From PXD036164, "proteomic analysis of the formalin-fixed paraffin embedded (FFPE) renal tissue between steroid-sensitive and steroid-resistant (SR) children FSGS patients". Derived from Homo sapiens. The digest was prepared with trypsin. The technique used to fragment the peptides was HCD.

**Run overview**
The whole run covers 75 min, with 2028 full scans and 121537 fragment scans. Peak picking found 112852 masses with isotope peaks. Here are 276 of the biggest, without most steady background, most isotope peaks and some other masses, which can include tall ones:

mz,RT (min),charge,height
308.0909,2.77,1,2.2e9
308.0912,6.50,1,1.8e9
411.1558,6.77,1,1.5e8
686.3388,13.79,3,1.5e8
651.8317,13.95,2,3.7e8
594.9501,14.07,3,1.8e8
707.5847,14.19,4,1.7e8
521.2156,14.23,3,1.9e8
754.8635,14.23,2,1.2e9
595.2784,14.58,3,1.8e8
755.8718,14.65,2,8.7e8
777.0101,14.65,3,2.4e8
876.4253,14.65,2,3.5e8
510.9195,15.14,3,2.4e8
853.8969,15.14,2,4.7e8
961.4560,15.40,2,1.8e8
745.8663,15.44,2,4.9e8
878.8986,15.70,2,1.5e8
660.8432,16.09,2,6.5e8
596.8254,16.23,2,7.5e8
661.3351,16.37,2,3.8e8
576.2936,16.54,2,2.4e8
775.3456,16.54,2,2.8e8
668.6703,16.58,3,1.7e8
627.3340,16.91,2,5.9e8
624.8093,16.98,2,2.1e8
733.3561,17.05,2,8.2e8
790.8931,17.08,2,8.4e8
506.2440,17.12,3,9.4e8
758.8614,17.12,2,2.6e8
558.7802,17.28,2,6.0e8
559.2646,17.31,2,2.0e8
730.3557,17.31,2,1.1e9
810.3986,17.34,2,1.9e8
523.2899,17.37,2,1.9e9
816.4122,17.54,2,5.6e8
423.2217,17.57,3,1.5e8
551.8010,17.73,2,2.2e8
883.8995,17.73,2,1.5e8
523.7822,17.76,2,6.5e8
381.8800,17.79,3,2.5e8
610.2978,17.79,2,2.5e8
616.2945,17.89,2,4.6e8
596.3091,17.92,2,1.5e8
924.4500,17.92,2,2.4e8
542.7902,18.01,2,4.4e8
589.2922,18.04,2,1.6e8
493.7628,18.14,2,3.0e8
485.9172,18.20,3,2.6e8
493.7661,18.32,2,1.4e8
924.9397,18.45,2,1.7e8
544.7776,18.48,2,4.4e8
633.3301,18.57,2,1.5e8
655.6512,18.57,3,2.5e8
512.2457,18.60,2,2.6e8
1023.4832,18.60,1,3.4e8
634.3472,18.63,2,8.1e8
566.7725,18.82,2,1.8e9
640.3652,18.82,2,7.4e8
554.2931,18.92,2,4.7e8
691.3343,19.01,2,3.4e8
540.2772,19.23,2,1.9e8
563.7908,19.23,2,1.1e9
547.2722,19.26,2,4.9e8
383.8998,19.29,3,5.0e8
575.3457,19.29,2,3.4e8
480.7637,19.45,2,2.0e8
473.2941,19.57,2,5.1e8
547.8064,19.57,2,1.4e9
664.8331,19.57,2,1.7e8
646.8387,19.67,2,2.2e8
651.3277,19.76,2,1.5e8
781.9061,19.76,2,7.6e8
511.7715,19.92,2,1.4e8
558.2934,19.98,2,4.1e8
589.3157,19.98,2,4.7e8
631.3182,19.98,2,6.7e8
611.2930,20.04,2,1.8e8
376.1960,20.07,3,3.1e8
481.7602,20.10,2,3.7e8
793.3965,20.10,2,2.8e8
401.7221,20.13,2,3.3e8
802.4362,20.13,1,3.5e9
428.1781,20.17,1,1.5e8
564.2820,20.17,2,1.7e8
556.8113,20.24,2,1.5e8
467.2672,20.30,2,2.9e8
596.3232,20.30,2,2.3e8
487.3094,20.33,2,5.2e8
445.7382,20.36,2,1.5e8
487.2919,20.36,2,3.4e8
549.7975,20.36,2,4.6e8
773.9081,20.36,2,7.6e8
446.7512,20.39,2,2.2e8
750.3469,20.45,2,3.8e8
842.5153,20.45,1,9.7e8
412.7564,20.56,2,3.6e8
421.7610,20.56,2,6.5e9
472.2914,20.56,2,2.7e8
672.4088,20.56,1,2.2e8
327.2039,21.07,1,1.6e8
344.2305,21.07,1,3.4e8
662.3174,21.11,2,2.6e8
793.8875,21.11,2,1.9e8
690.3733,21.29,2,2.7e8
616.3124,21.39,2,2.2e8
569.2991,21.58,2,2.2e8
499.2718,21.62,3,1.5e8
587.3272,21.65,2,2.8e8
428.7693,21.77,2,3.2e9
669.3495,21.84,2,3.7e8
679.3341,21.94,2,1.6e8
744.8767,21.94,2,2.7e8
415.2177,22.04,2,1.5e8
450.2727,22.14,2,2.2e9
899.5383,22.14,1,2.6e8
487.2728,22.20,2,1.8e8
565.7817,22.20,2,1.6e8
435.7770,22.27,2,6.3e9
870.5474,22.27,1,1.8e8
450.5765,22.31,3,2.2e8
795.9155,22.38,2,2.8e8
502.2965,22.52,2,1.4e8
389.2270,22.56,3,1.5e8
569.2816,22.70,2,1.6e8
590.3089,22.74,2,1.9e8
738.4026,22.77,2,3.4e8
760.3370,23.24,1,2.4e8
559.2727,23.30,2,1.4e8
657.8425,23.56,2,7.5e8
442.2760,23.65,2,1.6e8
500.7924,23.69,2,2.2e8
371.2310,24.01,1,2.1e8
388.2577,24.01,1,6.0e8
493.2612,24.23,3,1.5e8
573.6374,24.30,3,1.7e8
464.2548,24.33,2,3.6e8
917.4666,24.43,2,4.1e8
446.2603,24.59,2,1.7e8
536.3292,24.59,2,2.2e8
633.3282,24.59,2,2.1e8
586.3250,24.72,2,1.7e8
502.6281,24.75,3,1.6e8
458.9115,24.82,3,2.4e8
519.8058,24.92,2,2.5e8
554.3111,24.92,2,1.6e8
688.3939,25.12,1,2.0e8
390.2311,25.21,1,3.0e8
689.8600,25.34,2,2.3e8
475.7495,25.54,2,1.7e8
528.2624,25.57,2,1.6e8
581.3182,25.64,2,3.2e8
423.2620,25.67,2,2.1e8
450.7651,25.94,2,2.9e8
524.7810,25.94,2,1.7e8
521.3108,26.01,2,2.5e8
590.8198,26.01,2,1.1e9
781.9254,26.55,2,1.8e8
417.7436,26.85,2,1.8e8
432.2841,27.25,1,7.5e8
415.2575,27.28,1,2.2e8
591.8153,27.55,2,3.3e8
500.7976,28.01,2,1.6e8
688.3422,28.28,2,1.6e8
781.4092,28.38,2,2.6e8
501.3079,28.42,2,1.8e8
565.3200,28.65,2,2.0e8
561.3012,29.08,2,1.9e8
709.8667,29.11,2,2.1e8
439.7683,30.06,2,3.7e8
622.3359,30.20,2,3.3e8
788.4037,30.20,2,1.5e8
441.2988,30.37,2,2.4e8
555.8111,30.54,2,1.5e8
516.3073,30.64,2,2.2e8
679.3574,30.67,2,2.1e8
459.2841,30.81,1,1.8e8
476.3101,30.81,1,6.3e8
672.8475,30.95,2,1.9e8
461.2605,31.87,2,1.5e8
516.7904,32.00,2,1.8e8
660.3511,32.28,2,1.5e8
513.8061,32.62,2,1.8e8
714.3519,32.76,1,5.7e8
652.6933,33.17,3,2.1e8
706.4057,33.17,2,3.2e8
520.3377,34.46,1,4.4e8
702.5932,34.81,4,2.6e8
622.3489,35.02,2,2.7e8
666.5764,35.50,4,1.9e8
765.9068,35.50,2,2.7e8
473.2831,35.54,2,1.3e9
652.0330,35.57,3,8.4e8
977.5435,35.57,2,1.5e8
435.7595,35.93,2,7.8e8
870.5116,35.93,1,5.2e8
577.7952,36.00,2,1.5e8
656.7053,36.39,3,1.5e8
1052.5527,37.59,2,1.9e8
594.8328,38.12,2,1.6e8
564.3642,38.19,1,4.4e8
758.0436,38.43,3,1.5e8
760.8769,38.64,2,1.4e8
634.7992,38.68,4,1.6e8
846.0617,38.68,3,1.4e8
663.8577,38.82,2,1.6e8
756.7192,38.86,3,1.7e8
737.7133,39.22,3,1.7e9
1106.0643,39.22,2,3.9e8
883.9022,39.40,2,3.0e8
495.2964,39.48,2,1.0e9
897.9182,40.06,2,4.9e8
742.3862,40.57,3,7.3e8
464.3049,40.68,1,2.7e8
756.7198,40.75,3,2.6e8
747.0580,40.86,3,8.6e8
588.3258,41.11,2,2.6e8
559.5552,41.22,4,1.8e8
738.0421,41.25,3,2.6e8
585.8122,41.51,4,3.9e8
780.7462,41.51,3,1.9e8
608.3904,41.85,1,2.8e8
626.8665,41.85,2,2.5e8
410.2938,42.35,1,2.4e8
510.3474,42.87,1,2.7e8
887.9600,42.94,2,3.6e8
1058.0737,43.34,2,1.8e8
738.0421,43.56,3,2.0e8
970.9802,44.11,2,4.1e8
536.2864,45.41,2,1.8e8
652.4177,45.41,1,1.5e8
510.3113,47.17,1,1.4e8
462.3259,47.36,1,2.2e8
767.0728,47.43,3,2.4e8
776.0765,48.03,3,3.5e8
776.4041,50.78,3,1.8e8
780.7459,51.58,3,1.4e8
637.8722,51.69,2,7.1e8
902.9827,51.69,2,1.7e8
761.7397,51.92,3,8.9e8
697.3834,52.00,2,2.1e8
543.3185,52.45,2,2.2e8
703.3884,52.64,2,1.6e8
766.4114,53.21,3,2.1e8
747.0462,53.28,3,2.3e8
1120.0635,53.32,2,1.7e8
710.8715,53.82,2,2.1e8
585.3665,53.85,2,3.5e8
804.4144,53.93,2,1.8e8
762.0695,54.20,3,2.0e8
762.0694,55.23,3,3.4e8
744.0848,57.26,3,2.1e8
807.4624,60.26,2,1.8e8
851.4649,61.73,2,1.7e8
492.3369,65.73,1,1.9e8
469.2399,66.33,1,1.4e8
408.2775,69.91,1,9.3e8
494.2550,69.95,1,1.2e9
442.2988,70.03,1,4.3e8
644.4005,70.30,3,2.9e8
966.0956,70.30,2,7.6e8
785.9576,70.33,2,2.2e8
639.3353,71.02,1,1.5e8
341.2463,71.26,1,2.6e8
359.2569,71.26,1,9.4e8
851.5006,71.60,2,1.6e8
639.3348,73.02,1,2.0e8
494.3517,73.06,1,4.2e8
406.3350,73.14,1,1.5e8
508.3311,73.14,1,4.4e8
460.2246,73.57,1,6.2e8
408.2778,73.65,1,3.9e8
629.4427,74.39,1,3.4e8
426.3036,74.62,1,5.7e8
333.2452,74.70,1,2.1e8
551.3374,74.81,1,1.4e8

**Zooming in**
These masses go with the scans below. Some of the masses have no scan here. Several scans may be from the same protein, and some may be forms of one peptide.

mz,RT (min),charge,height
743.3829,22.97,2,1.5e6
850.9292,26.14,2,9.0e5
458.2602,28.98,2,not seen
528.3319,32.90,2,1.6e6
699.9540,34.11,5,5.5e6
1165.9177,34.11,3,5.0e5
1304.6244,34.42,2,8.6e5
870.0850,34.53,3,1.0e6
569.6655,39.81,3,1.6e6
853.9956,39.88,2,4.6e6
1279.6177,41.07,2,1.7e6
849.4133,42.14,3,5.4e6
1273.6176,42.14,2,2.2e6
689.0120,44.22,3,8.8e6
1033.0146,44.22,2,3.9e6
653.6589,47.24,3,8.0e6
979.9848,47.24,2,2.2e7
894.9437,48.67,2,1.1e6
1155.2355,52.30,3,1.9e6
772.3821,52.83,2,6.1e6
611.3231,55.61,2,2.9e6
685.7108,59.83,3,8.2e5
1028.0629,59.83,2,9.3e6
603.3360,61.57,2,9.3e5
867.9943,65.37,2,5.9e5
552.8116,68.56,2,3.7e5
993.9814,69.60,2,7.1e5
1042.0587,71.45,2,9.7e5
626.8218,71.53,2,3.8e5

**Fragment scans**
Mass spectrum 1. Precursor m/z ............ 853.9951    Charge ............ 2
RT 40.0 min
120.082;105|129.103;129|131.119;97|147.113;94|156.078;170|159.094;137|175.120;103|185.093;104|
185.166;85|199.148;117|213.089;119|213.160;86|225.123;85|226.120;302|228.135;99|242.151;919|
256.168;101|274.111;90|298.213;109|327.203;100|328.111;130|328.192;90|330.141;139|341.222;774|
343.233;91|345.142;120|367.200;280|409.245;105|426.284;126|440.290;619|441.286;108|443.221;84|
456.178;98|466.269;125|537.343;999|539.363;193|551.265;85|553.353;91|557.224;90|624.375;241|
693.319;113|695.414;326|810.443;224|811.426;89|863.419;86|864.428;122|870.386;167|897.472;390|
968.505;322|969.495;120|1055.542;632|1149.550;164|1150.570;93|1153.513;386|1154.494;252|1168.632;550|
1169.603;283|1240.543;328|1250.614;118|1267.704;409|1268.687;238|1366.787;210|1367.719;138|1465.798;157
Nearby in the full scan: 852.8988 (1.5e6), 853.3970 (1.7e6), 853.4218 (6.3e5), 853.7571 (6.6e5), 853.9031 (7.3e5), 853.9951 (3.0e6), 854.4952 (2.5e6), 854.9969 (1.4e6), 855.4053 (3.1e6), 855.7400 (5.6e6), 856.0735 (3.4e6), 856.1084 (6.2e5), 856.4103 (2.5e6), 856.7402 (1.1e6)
Peptide: IQVVVLSASDASPPPVK (prob. 99%)
From: Basement membrane-specific heparan sulfate proteoglycan core protein (HSPG2, P98160)
Identified fragments:
- y5, 537.34
- b2, 242.15
- b3, 341.22
- y11, 1055.54
- b4, 440.29
- y12, 1168.63
- b13, 1267.70
- y9, 897.47
- y7, 695.41
- y10, 968.51
- y6, 624.38
- y8, 810.44
- y14, 1366.79
- b5, 539.36
- y1-18, 129.10
- ASDA internal, 345.14
- VVV internal, 298.21
- SP internal, 185.09
- QVV internal, 327.20
- QV internal, 228.14
- y1, 147.11
- y3, 343.23
- VL internal, 213.16
- VL-28 internal, 185.17
- b2-17, 225.12

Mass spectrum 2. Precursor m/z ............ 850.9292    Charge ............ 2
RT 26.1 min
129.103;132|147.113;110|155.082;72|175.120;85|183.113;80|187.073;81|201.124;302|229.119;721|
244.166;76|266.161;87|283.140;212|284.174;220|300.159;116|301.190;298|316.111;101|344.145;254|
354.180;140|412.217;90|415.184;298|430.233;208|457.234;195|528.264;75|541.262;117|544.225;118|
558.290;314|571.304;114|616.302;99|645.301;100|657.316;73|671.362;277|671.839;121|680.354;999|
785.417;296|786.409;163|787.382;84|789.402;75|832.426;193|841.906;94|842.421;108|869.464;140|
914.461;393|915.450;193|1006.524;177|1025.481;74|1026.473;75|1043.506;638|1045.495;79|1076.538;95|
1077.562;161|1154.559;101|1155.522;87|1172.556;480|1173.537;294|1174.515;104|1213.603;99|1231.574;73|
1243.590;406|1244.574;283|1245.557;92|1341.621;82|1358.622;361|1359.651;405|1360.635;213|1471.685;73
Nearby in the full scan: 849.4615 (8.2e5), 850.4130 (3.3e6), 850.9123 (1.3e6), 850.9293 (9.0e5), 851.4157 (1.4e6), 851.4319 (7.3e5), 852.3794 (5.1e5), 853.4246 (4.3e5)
Peptide: C[Carbamidomethyl]VVPGQ[Ammonia-loss]AHAQVTWHK (prob. 35%); something else (prob. 65%)
From: Basement membrane-specific heparan sulfate proteoglycan core protein (HSPG2, P98160), if the peptide is right
Identified fragments:
- y2, 284.17
- y8, 1006.52
- y9, 1077.56
- y7, 869.46
- y1-18, 129.10
- y12^2+, 671.84
- y4, 571.30
- y1, 147.11
- p-17^2+, 842.42
- b12^2+, 616.30
- p-18^2+, 841.91
- y2-18, 266.16

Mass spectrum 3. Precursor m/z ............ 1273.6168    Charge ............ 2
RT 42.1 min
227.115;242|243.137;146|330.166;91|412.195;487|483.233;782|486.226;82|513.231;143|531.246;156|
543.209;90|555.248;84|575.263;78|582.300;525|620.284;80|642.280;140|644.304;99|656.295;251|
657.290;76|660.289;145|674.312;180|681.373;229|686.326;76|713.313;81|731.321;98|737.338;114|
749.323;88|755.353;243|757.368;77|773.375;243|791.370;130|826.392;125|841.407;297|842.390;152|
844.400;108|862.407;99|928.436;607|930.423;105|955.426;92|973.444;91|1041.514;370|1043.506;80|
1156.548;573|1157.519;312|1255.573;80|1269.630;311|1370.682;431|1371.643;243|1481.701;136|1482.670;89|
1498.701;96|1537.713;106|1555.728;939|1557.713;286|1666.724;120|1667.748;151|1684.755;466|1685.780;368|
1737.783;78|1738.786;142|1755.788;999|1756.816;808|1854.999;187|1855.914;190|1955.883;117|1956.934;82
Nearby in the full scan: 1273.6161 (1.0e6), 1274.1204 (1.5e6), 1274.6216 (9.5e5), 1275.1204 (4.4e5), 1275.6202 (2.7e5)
Peptide: IESSSSTVAEGQTLDLSC[Carbamidomethyl]VVAGQAH (prob. 99%)
From: Basement membrane-specific heparan sulfate proteoglycan core protein (HSPG2, P98160)
Identified fragments:
- y5, 483.23
- y9, 928.44
- y11, 1156.55
- y6, 582.30
- y4, 412.20
- y13, 1370.68
- y10, 1041.51
- y12, 1269.63
- y8, 841.41
- b8-18, 773.38
- y2, 227.12
- y7, 681.37
- b7-18, 674.31
- b2, 243.14
- y17-17, 1738.79
- y14-17, 1481.70
- b8, 791.37
- b9-18, 844.40
- b9, 862.41
- b10-18, 973.44
- b3, 330.17
- b5-18, 486.23

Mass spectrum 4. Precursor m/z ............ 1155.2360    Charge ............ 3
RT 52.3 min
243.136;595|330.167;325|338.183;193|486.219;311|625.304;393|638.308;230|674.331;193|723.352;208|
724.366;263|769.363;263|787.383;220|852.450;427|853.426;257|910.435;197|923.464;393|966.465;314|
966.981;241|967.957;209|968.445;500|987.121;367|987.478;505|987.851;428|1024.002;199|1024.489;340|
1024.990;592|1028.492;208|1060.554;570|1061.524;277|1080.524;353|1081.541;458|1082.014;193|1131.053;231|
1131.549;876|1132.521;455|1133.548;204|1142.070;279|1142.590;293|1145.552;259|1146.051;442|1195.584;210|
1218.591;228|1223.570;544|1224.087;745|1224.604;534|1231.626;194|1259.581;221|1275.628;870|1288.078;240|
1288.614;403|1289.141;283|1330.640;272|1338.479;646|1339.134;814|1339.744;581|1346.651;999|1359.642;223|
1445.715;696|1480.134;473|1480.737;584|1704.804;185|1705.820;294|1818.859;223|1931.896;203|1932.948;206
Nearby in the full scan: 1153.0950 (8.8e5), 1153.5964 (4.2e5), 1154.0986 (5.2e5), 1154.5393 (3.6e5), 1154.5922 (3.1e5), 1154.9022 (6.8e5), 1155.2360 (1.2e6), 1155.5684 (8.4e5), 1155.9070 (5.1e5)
Peptide: IESSSPSVTEGQTLDLN[Deamidated]C[Carbamidomethyl]VVAGSAHAQVTWYR (prob. 90%)
From: Basement membrane-specific heparan sulfate proteoglycan core protein (HSPG2, P98160)
Identified fragments:
- y12, 1346.65
- y9, 1131.55
- y11, 1275.63
- y24^2+, 1339.13
- y22^2+, 1224.09
- y13, 1445.72
- b2, 243.14
- y18^2+ isotope, 1024.99
- y27^2+, 1480.74
- y6, 852.45
- y23^2+, 1288.61
- y4, 625.30
- y7, 923.46
- y18^2+, 1024.49
- b3, 330.17
- b5-18, 486.22
- y15 isotope, 1705.82
- y24-17^2+, 1330.64
- b8-18, 769.36
- y5, 724.37
- y17^2+, 966.98
- y11^2+, 638.31
- y10, 1218.59
- b8, 787.38
- y21^2+, 1195.58
- y17, 1932.95
- y16^2+, 910.44
- y2, 338.18
- y15, 1704.80

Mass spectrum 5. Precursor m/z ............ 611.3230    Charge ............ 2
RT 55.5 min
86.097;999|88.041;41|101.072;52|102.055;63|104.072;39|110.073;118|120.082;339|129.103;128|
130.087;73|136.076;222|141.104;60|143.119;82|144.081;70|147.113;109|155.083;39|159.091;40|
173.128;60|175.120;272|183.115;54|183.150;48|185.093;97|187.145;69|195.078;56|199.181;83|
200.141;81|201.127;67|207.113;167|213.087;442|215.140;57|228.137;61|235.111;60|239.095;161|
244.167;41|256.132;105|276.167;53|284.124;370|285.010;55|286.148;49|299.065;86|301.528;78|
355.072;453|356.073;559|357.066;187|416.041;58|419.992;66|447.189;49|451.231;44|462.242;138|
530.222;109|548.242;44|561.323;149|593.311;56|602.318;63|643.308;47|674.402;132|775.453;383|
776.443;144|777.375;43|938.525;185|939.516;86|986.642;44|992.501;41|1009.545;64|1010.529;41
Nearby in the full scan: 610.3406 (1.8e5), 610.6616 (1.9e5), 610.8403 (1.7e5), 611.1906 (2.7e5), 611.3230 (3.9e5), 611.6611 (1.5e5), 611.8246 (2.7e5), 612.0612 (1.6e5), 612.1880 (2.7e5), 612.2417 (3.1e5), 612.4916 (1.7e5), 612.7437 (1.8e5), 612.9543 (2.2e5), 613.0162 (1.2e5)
Peptide: [Formyl]-SPAYTLVWTR (prob. 85%); something else (prob. 15%)
From: Basement membrane-specific heparan sulfate proteoglycan core protein (HSPG2, P98160)
Identified fragments:
- immonium L/I, 86.10
- b2, 213.09
- y6, 775.45
- b3, 284.12
- y1, 175.12
- immonium Y, 136.08
- y7, 938.53
- y4, 561.32
- y3, 462.24
- y5, 674.40
- b5-18, 530.22
- a3, 256.13
- a2, 185.09
- TL-28 internal, 187.15
- y8, 1009.55
- p-18^2+, 602.32
- TL internal, 215.14
- b2-18, 195.08
- y2, 276.17
- b4, 447.19
- b6-18, 643.31
- b5, 548.24
- y8-17, 992.50
- a1, 88.04
- immonium W, 159.09

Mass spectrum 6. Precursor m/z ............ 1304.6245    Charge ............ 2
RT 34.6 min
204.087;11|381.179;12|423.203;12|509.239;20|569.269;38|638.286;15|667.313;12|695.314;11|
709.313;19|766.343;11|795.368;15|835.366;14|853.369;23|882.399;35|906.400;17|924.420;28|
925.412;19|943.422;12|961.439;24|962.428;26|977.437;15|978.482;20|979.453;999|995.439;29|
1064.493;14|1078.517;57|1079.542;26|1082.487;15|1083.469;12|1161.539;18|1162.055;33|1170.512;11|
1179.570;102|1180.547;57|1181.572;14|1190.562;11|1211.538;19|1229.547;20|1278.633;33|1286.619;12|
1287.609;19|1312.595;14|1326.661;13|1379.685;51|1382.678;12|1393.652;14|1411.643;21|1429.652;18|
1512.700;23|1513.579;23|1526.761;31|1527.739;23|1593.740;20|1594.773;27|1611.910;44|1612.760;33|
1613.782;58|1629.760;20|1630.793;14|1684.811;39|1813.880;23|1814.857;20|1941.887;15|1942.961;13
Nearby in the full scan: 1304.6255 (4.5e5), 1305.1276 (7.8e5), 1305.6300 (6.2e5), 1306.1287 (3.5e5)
Peptide: AASGPGPEQEASFTVTVPPSEGSSYR (prob. 99%)
From: Basement membrane-specific heparan sulfate proteoglycan core protein (HSPG2, P98160)
Identified fragments:
- y9, 979.45
- y11, 1179.57
- y15, 1613.78
- y10, 1078.52
- y13, 1379.69
- y16, 1684.81
- y5, 569.27
- y8, 882.40
- y12, 1278.63
- b17-17, 1612.76
- y14, 1526.76
- b11, 995.44
- b10, 924.42
- y9-17, 962.43
- y9-18, 961.44
- b16-18, 1512.70
- y17, 1813.88
- b15-18, 1411.64
- PGPEQ internal, 509.24
- b17, 1629.76
- b13, 1229.55
- b13-18, 1211.54
- b15, 1429.65
- y22^2+, 1161.54
- b10-18, 906.40
- b9, 795.37
- y18, 1941.89
- b11-18, 977.44
- b12, 1082.49
- b14-18, 1312.60
- PGPE internal, 381.18
- b6-18, 423.20
- b8, 667.31

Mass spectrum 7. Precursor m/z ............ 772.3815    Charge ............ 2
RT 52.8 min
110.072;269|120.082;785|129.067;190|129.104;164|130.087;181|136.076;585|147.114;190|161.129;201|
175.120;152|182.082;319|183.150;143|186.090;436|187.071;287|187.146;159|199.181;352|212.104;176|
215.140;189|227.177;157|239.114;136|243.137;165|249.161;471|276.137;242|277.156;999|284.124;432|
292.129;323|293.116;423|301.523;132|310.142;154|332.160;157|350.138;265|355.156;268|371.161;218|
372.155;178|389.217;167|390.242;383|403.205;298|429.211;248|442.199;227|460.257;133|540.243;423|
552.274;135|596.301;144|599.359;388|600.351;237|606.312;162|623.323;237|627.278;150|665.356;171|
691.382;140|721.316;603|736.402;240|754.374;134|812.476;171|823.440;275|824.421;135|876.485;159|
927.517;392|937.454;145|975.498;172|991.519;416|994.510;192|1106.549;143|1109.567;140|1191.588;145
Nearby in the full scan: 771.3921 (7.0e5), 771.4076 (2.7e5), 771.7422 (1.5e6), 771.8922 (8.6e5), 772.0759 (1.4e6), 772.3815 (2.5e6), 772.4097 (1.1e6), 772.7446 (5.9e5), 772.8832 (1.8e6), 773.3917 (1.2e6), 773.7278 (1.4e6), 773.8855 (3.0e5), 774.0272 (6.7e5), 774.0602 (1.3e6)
Peptide: LYIFQASPADAGQY (prob. 99%)
From: Basement membrane-specific heparan sulfate proteoglycan core protein (HSPG2, P98160)
Identified fragments:
- b2, 277.16
- immonium F, 120.08
- y7, 721.32
- immonium Y, 136.08
- a2, 249.16
- PAD internal, 284.12
- PADAGQ internal, 540.24
- y2-17, 293.12
- b9, 991.52
- b3, 390.24
- y2-18, 292.13
- y1, 182.08
- b7, 823.44
- y3-17, 350.14
- b6, 736.40
- DAGQ internal, 372.16
- b5, 665.36
- IFQ internal, 389.22
- y2, 310.14
- b10, 1106.55
- IFQA internal, 460.26

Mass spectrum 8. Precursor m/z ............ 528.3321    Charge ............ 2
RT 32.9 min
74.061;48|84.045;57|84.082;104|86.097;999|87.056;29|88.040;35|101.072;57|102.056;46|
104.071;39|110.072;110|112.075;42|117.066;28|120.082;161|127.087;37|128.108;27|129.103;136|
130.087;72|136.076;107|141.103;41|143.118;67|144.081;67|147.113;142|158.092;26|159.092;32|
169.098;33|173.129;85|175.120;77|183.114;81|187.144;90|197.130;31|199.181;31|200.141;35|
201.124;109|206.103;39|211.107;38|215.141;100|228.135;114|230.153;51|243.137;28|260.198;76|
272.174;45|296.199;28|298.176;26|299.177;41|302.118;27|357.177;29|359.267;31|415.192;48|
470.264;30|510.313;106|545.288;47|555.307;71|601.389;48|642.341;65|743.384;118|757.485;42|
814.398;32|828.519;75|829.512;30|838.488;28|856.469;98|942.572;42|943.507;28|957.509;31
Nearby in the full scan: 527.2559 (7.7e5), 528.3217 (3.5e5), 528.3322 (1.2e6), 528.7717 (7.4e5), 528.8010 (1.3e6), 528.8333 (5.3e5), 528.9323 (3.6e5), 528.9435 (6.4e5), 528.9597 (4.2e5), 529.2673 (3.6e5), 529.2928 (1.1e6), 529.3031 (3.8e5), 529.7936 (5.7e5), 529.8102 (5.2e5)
Peptide: LNAK[Formyl]EIVLK (prob. 90%)
From: Succinate--CoA ligase [GDP-forming] subunit beta, mitochondrial (SUCLG2, Q96I99)
Identified fragments:
- immonium L/I, 86.10
- y1, 147.11
- y1-18, 129.10
- b2, 228.14
- immonium K-17, 84.08
- y2, 260.20
- y7, 828.52
- y1-17, 130.09
- immonium E-18, 84.05
- y5, 601.39
- immonium E, 102.06
- y8, 942.57
- y6, 757.49
- b3, 299.18
- b2-17, 211.11
- a2, 200.14
- y3, 359.27
- AK[Formyl]EI internal, 470.26
- AK[Formyl]E internal, 357.18
- immonium N, 87.06

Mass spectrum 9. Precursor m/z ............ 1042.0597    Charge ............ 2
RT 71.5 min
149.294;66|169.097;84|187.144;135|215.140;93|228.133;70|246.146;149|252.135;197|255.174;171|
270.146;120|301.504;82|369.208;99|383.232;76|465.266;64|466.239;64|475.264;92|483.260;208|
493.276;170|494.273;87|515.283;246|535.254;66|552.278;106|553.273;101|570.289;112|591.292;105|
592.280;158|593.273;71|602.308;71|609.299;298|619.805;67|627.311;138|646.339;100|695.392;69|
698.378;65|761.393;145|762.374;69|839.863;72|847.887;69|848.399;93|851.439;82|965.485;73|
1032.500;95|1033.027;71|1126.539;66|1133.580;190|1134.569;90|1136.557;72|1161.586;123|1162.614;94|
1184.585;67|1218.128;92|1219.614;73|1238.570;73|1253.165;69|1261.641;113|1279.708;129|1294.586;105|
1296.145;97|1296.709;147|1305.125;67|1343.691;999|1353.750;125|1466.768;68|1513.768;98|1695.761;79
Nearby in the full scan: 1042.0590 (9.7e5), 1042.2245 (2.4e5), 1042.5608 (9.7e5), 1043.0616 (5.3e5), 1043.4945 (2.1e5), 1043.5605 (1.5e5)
Peptide: [Formyl]-ILNNSGLPITSAIDLEDAAK (prob. 40%); something else (prob. 60%)
From: Succinate--CoA ligase [GDP-forming] subunit beta, mitochondrial (SUCLG2, Q96I99), if the peptide is right
Identified fragments:
- y13, 1343.69
- b6-18, 609.30
- b4, 483.26
- y11, 1133.58
- b2, 255.17
- b6, 627.31
- b5, 570.29
- b5-18, 552.28
- y6, 646.34
- b3, 369.21
- p-18^2+, 1033.03

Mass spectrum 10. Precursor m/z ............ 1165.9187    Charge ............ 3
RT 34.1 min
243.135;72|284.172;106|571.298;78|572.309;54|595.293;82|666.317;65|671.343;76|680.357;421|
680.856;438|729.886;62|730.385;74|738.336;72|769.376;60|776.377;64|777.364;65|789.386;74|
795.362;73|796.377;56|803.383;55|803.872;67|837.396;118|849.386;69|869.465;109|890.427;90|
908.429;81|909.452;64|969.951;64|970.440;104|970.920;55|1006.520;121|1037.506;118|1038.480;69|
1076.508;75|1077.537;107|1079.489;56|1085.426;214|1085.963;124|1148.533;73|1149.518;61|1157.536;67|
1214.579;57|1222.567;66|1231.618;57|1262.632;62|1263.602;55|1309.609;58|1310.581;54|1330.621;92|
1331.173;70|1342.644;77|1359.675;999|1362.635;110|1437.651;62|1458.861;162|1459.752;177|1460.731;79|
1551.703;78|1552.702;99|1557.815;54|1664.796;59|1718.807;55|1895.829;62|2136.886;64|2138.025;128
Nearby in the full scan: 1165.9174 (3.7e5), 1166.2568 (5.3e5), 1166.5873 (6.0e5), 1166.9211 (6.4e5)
Peptide: IEPSSSHVAEGQTLDLNC[Carbamidomethyl]VVPGQAHAQVTWHK (prob. 90%)
From: Basement membrane-specific heparan sulfate proteoglycan core protein (HSPG2, P98160)
Identified fragments:
- y12, 1359.68
- y12^2+ isotope, 680.86
- y12^2+, 680.36
- y8, 1006.52
- b10, 1037.51
- b8, 837.40
- y7, 869.47
- y2, 284.17
- b15 isotope, 1552.70
- b9-18, 890.43
- y4, 571.30
- b15, 1551.70
- y12-17, 1342.64
- y12-18^2+, 671.34
- b11-18, 1076.51
- y13^2+ isotope, 730.39
- b7, 738.34
- b2, 243.14
- b12, 1222.57
- b18^2+, 969.95
- b15^2+, 776.38
- y11, 1262.63
- y13^2+, 729.89
- b16, 1664.80
- y14, 1557.82

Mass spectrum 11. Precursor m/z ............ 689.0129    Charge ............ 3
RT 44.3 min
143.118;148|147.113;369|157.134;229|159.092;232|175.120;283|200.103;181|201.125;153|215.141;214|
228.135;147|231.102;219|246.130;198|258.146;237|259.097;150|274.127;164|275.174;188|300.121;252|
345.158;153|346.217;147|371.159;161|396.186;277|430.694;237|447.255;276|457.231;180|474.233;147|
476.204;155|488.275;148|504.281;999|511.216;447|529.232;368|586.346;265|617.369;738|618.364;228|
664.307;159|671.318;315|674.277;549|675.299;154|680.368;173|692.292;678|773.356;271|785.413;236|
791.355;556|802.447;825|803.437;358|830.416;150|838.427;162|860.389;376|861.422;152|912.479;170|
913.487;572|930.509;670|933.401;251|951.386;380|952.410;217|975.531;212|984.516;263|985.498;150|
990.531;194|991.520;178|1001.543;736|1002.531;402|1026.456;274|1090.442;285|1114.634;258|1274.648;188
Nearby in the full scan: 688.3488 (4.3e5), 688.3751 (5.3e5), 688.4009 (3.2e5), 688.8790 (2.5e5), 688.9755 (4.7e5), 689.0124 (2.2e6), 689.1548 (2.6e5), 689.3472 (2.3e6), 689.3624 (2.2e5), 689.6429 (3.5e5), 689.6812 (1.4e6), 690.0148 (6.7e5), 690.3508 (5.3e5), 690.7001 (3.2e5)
Peptide: PSDAGTYVC[Carbamidomethyl]LAQNALGTAQK (prob. 99%)
From: Basement membrane-specific heparan sulfate proteoglycan core protein (HSPG2, P98160)
Identified fragments:
- y5, 504.28
- y8, 802.45
- y6, 617.37
- y10, 1001.54
- b7, 692.29
- y9, 930.51
- y9-17, 913.49
- b8, 791.36
- b7-18, 674.28
- b6-18, 511.22
- b9, 951.39
- y1, 147.11
- b6, 529.23
- y4, 447.26
- b8-18, 773.36
- y10-17, 984.52
- y11, 1114.63
- b3, 300.12
- b9-18, 933.40
- y2-17, 258.15
- y8-17, 785.41
- y12, 1274.65
- y2, 275.17
- AQ internal, 200.10
- y9-18, 912.48
- b4, 371.16
- y3, 346.22

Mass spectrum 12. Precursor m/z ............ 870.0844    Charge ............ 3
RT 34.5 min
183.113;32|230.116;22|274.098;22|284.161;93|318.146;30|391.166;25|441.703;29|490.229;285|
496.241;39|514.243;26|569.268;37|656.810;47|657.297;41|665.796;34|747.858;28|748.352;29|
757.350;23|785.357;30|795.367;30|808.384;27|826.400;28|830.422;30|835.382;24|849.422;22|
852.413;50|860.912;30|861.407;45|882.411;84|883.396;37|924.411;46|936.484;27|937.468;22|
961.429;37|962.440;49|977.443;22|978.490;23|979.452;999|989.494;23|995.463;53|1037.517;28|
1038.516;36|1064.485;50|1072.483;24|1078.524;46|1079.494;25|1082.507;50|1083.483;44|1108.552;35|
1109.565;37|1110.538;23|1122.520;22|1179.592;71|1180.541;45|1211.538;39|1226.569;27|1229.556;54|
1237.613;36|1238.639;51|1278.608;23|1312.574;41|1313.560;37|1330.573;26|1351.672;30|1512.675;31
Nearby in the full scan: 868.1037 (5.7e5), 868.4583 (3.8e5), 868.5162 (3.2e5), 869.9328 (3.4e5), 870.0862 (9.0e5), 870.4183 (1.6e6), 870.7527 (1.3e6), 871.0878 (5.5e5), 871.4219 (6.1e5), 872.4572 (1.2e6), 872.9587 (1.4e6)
The same neutral mass as scan 6, in a different charge state and at about the same time. The peaks in common include that scan's b9, b10, b13, y5, y8, y9 and y10.
Peptide: AASGPGPEQEASFTVTVPPSEGSSYR (prob. 90%)
From: Basement membrane-specific heparan sulfate proteoglycan core protein (HSPG2, P98160)
Identified fragments:
- y9, 979.45
- y9^2+, 490.23
- y8, 882.41
- b13, 1229.56
- b12-18, 1064.49
- y9-17, 962.44
- b10, 924.41
- y10, 1078.52
- b14-18, 1312.57
- b13-18, 1211.54
- b14-17, 1313.56
- y9-18, 961.43
- y5, 569.27
- b16-18, 1512.68
- y7, 785.36
- b9, 795.37
- y8^2+, 441.70
- b14, 1330.57
- b11-18, 977.44
- b3, 230.12

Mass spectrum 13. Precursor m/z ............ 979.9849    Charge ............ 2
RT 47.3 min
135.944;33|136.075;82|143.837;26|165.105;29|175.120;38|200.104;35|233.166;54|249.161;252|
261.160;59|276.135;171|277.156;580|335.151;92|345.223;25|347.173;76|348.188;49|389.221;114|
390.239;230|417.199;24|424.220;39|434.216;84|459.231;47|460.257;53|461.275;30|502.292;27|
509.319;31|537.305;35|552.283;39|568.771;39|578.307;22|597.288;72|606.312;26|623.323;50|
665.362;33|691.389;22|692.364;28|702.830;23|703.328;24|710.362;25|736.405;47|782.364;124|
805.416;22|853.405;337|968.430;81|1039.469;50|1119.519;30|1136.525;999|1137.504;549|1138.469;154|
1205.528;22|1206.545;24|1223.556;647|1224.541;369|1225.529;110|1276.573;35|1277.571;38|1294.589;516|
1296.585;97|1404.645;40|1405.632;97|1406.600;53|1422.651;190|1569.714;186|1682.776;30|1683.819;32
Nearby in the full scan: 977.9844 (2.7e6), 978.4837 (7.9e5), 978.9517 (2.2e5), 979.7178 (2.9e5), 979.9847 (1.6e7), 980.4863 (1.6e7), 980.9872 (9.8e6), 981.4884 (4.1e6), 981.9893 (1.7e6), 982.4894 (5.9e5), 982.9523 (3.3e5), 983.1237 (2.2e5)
Compared with scan 7, this peptide measures about 415.21 Da heavier. The peaks in common include scan 7's b2, b3, b5 and b6. Shifted by that mass: that scan's y1 to 597.29 (y4 here), y7 to 1136.53 (y10 here).
Peptide: LYIFQASPADAGQYVC[Carbamidomethyl]R (prob. 99%)
From: Basement membrane-specific heparan sulfate proteoglycan core protein (HSPG2, P98160)
Identified fragments:
- y10, 1136.53
- y11, 1223.56
- b2, 277.16
- y12, 1294.59
- y7, 853.41
- a2, 249.16
- b3, 390.24
- y13, 1422.65
- y14, 1569.71
- FQ internal, 276.14
- y6, 782.36
- IFQ internal, 389.22
- y13-17, 1405.63
- y2, 335.15
- y3, 434.22
- immonium Y, 136.08
- y8, 968.43
- FQA internal, 347.17
- y4, 597.29
- IF internal, 261.16
- IF-28 internal, 233.17
- IFQA internal, 460.26
- y9, 1039.47
- b6, 736.41
- y13-18, 1404.65
- YIFQ internal, 552.28
- y10^2+, 568.77
- y1, 175.12
- y12-17, 1277.57
- QA internal, 200.10
- b4, 537.31
- y12-18, 1276.57
- b5, 665.36
- y15, 1682.78
- y3-17, 417.20
- y11-17, 1206.55
- y13-18^2+ isotope, 703.33
- y13-18^2+, 702.83
- y11-18, 1205.53
- b7-18, 805.42

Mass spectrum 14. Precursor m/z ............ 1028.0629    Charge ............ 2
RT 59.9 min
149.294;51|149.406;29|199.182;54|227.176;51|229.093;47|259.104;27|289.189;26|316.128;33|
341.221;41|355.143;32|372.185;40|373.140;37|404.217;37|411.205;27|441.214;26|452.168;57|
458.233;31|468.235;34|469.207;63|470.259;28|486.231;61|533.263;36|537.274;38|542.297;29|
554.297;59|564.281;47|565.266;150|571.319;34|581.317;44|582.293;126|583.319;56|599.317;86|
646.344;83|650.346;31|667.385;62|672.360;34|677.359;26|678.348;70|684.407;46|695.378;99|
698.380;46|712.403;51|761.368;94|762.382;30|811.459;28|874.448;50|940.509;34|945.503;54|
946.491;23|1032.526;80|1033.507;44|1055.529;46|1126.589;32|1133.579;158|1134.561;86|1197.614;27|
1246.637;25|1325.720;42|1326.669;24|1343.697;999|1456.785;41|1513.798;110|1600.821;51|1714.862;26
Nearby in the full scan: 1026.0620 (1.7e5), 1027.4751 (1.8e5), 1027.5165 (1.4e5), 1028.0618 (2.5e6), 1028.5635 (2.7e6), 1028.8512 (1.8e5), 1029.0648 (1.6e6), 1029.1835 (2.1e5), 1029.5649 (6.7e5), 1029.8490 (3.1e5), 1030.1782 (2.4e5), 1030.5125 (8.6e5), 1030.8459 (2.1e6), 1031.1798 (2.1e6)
Peptide: ILNNSGLPITSAIDLEDAAK (prob. 99%)
From: Succinate--CoA ligase [GDP-forming] subunit beta, mitochondrial (SUCLG2, Q96I99)
Identified fragments:
- y13, 1343.70
- y11, 1133.58
- b6-17, 582.29
- y15, 1513.80
- b7-17, 695.38
- y7, 761.37
- b6, 599.32
- y6, 646.34
- y10, 1032.53
- y9, 945.50
- a2, 199.18
- b7, 712.40
- y16, 1600.82
- b2, 227.18
- y8, 874.45
- NN internal, 229.09
- a7, 684.41
- y13-18, 1325.72
- b3, 341.22
- y14, 1456.79
- y4, 404.22
- y5, 533.26
- y13^2+, 672.36
- a6, 571.32
- NNS internal, 316.13
- b5, 542.30
- NSG internal, 259.10
- y3, 289.19
- y17, 1714.86
- y12, 1246.64
- y13-17, 1326.67

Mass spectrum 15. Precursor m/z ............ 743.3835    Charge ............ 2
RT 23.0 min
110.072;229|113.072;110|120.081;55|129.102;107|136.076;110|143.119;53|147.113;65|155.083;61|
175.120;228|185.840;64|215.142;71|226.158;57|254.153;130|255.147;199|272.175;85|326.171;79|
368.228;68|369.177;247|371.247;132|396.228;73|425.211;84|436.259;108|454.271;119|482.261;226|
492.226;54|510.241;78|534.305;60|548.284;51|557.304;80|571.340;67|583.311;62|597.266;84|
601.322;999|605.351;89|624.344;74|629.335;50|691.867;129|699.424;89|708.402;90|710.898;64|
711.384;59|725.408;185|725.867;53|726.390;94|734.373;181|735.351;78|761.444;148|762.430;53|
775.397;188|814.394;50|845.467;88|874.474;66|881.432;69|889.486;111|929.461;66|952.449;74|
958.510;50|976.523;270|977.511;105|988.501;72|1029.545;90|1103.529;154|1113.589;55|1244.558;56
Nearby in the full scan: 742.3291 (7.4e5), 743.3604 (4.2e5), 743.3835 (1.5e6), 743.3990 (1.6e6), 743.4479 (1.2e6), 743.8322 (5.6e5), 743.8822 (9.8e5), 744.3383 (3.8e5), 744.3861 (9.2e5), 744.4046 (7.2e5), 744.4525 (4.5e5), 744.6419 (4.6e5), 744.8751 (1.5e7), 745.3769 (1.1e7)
Peptide: [Formyl]-LSGSHSQGVAYPVR (prob. 80%); something else (prob. 20%)
From: Basement membrane-specific heparan sulfate proteoglycan core protein (HSPG2, P98160), if the peptide is right
Identified fragments:
- y9, 976.52
- immonium H, 110.07
- y1, 175.12
- p-18^2+, 734.37
- y7, 761.44
- y3, 371.25
- y8, 889.49
- immonium Y, 136.08
- y5, 605.35
- b6, 597.27
- y10^2+, 557.30
- b10, 952.45
- y4, 534.31
- y10, 1113.59
- b5-18, 492.23
- y10-18^2+, 548.28
- y9-18, 958.51

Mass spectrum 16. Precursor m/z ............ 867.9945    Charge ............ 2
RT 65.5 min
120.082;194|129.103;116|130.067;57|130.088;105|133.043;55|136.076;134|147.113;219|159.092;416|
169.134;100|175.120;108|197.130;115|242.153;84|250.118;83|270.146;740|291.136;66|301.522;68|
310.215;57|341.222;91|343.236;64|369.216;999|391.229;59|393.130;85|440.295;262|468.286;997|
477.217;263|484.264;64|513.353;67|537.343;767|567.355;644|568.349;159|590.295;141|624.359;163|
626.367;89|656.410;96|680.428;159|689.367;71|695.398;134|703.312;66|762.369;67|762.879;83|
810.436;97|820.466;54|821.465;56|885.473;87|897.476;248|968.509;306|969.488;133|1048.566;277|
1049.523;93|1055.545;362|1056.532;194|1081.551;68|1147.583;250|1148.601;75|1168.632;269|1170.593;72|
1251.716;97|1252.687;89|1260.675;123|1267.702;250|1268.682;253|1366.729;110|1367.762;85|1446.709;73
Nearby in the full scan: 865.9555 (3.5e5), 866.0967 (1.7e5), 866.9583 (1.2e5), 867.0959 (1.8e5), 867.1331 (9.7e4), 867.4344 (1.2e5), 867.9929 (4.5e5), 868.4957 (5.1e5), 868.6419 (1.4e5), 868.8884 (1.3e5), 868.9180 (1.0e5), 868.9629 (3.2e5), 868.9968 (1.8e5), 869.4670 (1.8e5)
Relative to scan 1, this peptide measures about 28.00 Da heavier. Recurring here: scan 1's y1, y3, y5, y8, y9, y10, y11 and y12. Moved by the same mass: scan 1's b2 to 270.15, b3 to 369.22, b4 to 468.29, b5 to 567.36.
Peptide: [Formyl]-IQVVVLSASDASPPPVK (prob. 90%)
From: Basement membrane-specific heparan sulfate proteoglycan core protein (HSPG2, P98160)
Identified fragments:
- b3, 369.22
- b4, 468.29
- y5, 537.34
- b2, 270.15
- b5, 567.36
- y11, 1055.55
- y10, 968.51
- y12, 1168.63
- y4, 440.30
- y13, 1267.70
- y9, 897.48
- y1, 147.11
- b6, 680.43
- y1-18, 129.10
- PV internal, 197.13
- y1-17, 130.09
- PV-28 internal, 169.13
- y8, 810.44
- a3, 341.22
- a2, 242.15
- y3, 343.24
- b8-17, 821.47

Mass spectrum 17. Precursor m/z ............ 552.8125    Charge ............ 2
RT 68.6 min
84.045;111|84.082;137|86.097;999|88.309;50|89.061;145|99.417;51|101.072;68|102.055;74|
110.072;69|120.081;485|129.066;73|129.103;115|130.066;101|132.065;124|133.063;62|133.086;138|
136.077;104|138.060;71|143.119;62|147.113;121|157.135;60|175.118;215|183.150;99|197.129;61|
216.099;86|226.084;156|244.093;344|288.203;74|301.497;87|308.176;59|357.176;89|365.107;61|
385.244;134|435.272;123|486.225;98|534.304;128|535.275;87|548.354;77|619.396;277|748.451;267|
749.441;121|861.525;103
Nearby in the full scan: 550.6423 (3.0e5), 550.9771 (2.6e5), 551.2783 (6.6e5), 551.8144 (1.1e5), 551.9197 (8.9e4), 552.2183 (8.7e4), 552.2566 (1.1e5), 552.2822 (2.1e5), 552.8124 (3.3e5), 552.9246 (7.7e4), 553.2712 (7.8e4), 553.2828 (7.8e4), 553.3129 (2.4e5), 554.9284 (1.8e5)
Peptide: [Formyl]-SQLEAIFLR (prob. 90%)
From: 5'-3' exonuclease PLD3 (PLD3, Q8IV08)
Identified fragments:
- immonium L/I, 86.10
- immonium F, 120.08
- b2, 244.09
- y5, 619.40
- y1, 175.12
- b2-18, 226.08
- y3, 435.27
- immonium E-18, 84.05
- y7, 861.53
- b4, 486.23
- b3, 357.18
- a2, 216.10
- y4, 548.35
- y2, 288.20
- immonium E, 102.06
- immonium Q, 101.07

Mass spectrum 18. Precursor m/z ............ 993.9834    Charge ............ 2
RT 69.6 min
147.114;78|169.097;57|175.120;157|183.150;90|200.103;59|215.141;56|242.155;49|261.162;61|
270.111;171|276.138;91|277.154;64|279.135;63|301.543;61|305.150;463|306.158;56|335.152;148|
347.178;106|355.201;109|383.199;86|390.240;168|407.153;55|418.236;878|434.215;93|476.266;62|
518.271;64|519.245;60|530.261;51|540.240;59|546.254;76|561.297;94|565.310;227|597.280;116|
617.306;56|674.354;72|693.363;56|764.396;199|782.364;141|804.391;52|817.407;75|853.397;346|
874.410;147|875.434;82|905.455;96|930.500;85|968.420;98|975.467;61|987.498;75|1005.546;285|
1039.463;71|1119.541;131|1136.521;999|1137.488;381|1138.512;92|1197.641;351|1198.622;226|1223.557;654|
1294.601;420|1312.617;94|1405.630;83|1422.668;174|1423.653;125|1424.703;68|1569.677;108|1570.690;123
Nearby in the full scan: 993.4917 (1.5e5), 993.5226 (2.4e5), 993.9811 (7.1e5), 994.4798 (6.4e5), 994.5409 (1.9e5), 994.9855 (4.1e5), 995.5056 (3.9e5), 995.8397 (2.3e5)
Relative to scan 13, the neutral mass is about 28.00 Da heavier. Shared peaks include that scan's y6, y7, y8, y9, y10, y11, y12 and y13. Moved by the same mass: scan 13's b2 to 305.15, b3 to 418.24, b4 to 565.31, b5 to 693.36, b6 to 764.40.
Peptide: [Formyl]-LYIFQASPADAGQYVC[Carbamidomethyl]R (prob. 85%); something else (prob. 15%)
From: Basement membrane-specific heparan sulfate proteoglycan core protein (HSPG2, P98160)
Identified fragments:
- y10, 1136.52
- b3, 418.24
- y11, 1223.56
- b2, 305.15
- y12, 1294.60
- y7, 853.40
- b4, 565.31
- b6, 764.40
- y13, 1422.67
- a3, 390.24
- y1, 175.12
- y2, 335.15
- y6, 782.36
- y4, 597.28
- y8, 968.42
- y3, 434.22
- FQ internal, 276.14
- y13-17, 1405.63
- y9, 1039.46
- a2, 277.15
- IF internal, 261.16
- QA internal, 200.10
- PADAGQ internal, 540.24
- PA internal, 169.10
- b5, 693.36

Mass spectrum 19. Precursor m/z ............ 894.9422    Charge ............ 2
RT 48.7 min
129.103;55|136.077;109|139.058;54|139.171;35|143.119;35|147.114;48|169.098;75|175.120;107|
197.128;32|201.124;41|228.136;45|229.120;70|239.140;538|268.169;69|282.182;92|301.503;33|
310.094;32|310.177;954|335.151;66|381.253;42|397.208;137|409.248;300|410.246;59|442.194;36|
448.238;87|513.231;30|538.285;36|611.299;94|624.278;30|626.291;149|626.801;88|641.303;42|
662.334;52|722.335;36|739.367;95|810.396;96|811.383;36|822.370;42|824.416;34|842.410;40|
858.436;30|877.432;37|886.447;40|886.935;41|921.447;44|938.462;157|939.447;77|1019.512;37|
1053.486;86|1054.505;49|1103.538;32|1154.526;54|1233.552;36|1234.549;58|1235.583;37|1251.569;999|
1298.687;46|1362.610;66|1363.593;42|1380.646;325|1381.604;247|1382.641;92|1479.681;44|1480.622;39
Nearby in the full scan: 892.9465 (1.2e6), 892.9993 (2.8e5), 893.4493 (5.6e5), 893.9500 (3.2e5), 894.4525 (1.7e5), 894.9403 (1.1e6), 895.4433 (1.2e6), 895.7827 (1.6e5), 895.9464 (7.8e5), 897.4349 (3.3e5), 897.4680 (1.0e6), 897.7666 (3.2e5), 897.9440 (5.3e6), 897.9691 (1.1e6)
Peptide: [Formyl]-LPAVEPTDQAQYLC[Carbamidomethyl]R (prob. 90%)
From: Basement membrane-specific heparan sulfate proteoglycan core protein (HSPG2, P98160)
Identified fragments:
- y10, 1251.57
- b3, 310.18
- b2, 239.14
- y11, 1380.65
- b4, 409.25
- y7, 938.46
- y10^2+, 626.29
- PAVE internal, 397.21
- immonium Y, 136.08
- y1, 175.12
- y6, 810.40
- y5, 739.37
- y4, 611.30
- a3, 282.18
- y3, 448.24
- y8, 1053.49
- PA internal, 169.10
- VE internal, 229.12
- PAV internal, 268.17
- y2, 335.15
- y11-18, 1362.61
- y10-17, 1234.55
- y9, 1154.53
- y12, 1479.68
- y11-17, 1363.59
- a4, 381.25
- VE-28 internal, 201.12
- PTDQ internal, 442.19
- b5, 538.29
- y10-18, 1233.55
- y5-17, 722.34
- PTDQA internal, 513.23

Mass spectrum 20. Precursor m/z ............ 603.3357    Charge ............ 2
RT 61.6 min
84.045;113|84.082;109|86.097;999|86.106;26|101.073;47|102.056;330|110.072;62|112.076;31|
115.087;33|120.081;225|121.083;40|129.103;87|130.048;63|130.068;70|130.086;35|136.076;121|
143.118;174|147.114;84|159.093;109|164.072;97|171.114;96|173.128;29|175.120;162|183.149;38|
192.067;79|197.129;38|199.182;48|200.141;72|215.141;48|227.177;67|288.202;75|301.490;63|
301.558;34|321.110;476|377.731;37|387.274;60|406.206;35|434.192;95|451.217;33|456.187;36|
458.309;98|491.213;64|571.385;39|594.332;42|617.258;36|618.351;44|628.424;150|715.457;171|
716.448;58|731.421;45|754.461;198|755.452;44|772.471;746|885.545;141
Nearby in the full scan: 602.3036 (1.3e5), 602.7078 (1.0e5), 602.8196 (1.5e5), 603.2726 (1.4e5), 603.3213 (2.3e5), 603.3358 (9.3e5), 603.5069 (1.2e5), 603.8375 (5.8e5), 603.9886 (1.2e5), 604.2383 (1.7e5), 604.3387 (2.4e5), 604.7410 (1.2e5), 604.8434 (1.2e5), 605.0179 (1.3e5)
Peptide: [Formyl]-YELGSGLAVLR (prob. 90%)
From: Basement membrane-specific heparan sulfate proteoglycan core protein (HSPG2, P98160)
Identified fragments:
- immonium L/I, 86.10
- y8, 772.47
- b2, 321.11
- immonium E, 102.06
- y8-18, 754.46
- LG-28 internal, 143.12
- y7, 715.46
- y1, 175.12
- y6, 628.42
- y9, 885.55
- immonium Y, 136.08
- immonium E-18, 84.05
- y4, 458.31
- a1, 164.07
- LG internal, 171.11
- b3, 434.19
- b1, 192.07
- y2, 288.20
- b4, 491.21
- y3, 387.27
- y8-17, 755.45
- p-18^2+, 594.33
- y5, 571.39
- y8-18^2+, 377.73
- b6-18, 617.26

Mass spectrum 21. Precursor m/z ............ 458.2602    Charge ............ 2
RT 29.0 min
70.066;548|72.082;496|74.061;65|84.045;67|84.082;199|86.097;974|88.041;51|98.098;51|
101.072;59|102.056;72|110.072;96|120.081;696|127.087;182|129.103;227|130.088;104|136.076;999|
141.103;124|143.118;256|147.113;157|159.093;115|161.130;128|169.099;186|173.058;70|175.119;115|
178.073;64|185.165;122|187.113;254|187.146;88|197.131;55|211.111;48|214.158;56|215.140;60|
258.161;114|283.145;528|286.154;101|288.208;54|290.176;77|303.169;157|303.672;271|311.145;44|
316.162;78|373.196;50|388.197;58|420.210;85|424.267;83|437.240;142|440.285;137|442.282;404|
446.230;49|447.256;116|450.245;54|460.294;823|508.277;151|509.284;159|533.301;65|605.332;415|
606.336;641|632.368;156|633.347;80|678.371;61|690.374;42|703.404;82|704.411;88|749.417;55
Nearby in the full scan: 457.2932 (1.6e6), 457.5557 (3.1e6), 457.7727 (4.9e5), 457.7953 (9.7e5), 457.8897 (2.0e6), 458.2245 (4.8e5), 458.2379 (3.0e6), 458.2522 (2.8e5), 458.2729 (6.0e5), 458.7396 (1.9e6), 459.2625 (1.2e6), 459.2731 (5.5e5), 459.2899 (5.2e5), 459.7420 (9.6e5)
Peptide: unknown

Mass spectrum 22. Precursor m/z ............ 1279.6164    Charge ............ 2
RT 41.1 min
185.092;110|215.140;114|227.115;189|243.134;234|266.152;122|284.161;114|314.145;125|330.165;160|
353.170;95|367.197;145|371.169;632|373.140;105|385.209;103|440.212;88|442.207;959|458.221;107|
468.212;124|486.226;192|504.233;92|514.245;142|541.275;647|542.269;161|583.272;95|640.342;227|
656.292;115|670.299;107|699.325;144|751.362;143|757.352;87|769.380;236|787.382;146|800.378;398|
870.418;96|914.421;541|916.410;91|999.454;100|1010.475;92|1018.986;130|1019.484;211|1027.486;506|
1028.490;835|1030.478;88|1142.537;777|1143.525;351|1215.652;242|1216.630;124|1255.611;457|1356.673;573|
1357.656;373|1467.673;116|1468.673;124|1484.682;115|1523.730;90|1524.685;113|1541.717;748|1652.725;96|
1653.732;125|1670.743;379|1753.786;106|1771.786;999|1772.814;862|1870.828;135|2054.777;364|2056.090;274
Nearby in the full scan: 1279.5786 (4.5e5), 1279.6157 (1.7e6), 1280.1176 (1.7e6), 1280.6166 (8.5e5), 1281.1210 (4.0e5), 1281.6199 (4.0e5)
Against scan 4, this peptide measures about 905.47 Da lighter. The peaks in common include that scan's b2, b3 and b8. Moved by the same mass: scan 4's y17 to 1027.49 (y10 here).
Peptide: IESSSPSVTEGQTLDLNC[Carbamidomethyl]VVAGSAH (prob. 99%)
From: Basement membrane-specific heparan sulfate proteoglycan core protein (HSPG2, P98160)
Identified fragments:
- y5, 442.21
- y11, 1142.54
- y15, 1541.72
- y6, 541.28
- y4, 371.17
- y13, 1356.67
- y9, 914.42
- y10, 1027.49
- y12, 1255.61
- y8, 800.38
- b8-18, 769.38
- b2, 243.13
- y7, 640.34
- y20-17^2+, 1019.48
- b5-18, 486.23
- y2, 227.12
- b3, 330.17
- b8, 787.38
- y20-18^2+, 1018.99
- y16-17, 1653.73
- y3, 314.15
- y14-17 isotope, 1468.67
- PSV-18 internal, 266.15
- y14-17, 1467.67
- a2, 215.14
- PSV internal, 284.16
- y15-17, 1524.69
- SP internal, 185.09
- b7-18, 670.30
- y17-18, 1753.79
- PSVT internal, 385.21
- b10-18, 999.45
- b9-18, 870.42
- b6-18, 583.27
- y10-17, 1010.48
- b5, 504.23
- y15-18, 1523.73

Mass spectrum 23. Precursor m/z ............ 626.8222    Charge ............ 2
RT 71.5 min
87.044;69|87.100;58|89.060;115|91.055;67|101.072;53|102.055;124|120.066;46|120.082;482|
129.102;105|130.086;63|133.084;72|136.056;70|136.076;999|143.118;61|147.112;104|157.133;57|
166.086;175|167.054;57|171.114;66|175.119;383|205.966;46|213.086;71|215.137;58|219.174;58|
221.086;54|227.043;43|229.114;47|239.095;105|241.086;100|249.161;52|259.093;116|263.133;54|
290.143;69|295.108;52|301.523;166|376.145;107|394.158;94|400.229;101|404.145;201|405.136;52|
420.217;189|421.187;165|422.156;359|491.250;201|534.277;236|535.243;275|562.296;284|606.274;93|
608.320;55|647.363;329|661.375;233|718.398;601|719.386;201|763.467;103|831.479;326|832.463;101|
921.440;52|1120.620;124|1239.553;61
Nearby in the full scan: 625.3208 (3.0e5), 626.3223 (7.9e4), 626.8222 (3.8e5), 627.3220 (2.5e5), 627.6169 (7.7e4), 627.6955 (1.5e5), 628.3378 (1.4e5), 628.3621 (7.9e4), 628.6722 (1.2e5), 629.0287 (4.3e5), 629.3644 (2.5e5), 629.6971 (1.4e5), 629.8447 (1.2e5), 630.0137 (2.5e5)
Peptide: [Formyl]-ETYLAILMDR (prob. 85%); something else (prob. 15%)
From: Succinate--CoA ligase [GDP-forming] subunit beta, mitochondrial (SUCLG2, Q96I99)
Identified fragments:
- immonium Y, 136.08
- y6, 718.40
- y1, 175.12
- b3, 422.16
- y5, 647.36
- y7, 831.48
- b4, 535.24
- y4, 534.28
- b3-18, 404.15
- y3, 421.19
- immonium E, 102.06
- b2, 259.09
- b2-18, 241.09
- a3, 394.16
- b5, 606.27
- y2, 290.14

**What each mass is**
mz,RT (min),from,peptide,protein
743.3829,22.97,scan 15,[Formyl]-LSGSHSQGVAYPVR (uncertain),"HSPG2, if the peptide is right"
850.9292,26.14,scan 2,C[Carbamidomethyl]VVPGQ[Ammonia-loss]AHAQVTWHK (only a guess),"HSPG2, if the peptide is right"
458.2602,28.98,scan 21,unknown,-
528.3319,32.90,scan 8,LNAK[Formyl]EIVLK,SUCLG2
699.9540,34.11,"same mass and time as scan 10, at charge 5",IEPSSSHVAEGQTLDLNC[Carbamidomethyl]VVPGQAHAQVTWHK,HSPG2
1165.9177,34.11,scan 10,IEPSSSHVAEGQTLDLNC[Carbamidomethyl]VVPGQAHAQVTWHK,HSPG2
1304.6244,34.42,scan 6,AASGPGPEQEASFTVTVPPSEGSSYR,HSPG2
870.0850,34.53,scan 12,AASGPGPEQEASFTVTVPPSEGSSYR,HSPG2
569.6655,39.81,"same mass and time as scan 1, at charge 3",IQVVVLSASDASPPPVK,HSPG2
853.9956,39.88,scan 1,IQVVVLSASDASPPPVK,HSPG2
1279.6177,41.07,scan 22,IESSSPSVTEGQTLDLNC[Carbamidomethyl]VVAGSAH,HSPG2
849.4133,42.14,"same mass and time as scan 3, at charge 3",IESSSSTVAEGQTLDLSC[Carbamidomethyl]VVAGQAH,HSPG2
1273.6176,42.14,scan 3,IESSSSTVAEGQTLDLSC[Carbamidomethyl]VVAGQAH,HSPG2
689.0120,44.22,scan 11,PSDAGTYVC[Carbamidomethyl]LAQNALGTAQK,HSPG2
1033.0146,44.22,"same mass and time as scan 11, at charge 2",PSDAGTYVC[Carbamidomethyl]LAQNALGTAQK,HSPG2
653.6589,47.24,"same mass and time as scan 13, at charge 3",LYIFQASPADAGQYVC[Carbamidomethyl]R,HSPG2
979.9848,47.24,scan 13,LYIFQASPADAGQYVC[Carbamidomethyl]R,HSPG2
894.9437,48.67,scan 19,[Formyl]-LPAVEPTDQAQYLC[Carbamidomethyl]R,HSPG2
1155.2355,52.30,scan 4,IESSSPSVTEGQTLDLN[Deamidated]C[Carbamidomethyl]VVAGSAHAQVTWYR,HSPG2
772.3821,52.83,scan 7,LYIFQASPADAGQY,HSPG2
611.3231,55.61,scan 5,[Formyl]-SPAYTLVWTR,HSPG2
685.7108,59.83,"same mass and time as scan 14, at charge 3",ILNNSGLPITSAIDLEDAAK,SUCLG2
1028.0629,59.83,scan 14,ILNNSGLPITSAIDLEDAAK,SUCLG2
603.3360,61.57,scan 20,[Formyl]-YELGSGLAVLR,HSPG2
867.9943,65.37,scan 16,[Formyl]-IQVVVLSASDASPPPVK,HSPG2
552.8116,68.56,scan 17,[Formyl]-SQLEAIFLR,PLD3
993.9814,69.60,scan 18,[Formyl]-LYIFQASPADAGQYVC[Carbamidomethyl]R,HSPG2
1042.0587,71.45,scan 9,[Formyl]-ILNNSGLPITSAIDLEDAAK (only a guess),"SUCLG2, if the peptide is right"
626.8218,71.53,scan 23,[Formyl]-ETYLAILMDR,SUCLG2

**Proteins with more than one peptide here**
- Scans 1, 3, 4, 5, 6, 7, 10, 11, 12, 13, 16, 18, 19, 20 and 22: 12 peptides of Basement membrane-specific heparan sulfate proteoglycan core protein (HSPG2, P98160). These scans cover residues 1799-1808, 1920-1934, 2038-2086, 2156-2187, 2249-2273, 2296-2312, 2993-3018, 3177-3196 and 3993-4003 of its 4391 residues. Scans 2 and 15 may belong here too.
- Scans 8, 14 and 23: 3 peptides of Succinate--CoA ligase [GDP-forming] subunit beta, mitochondrial (SUCLG2, Q96I99). These scans cover residues 75-83, 151-160 and 404-423 of its 432 residues. Scan 9 may belong here too.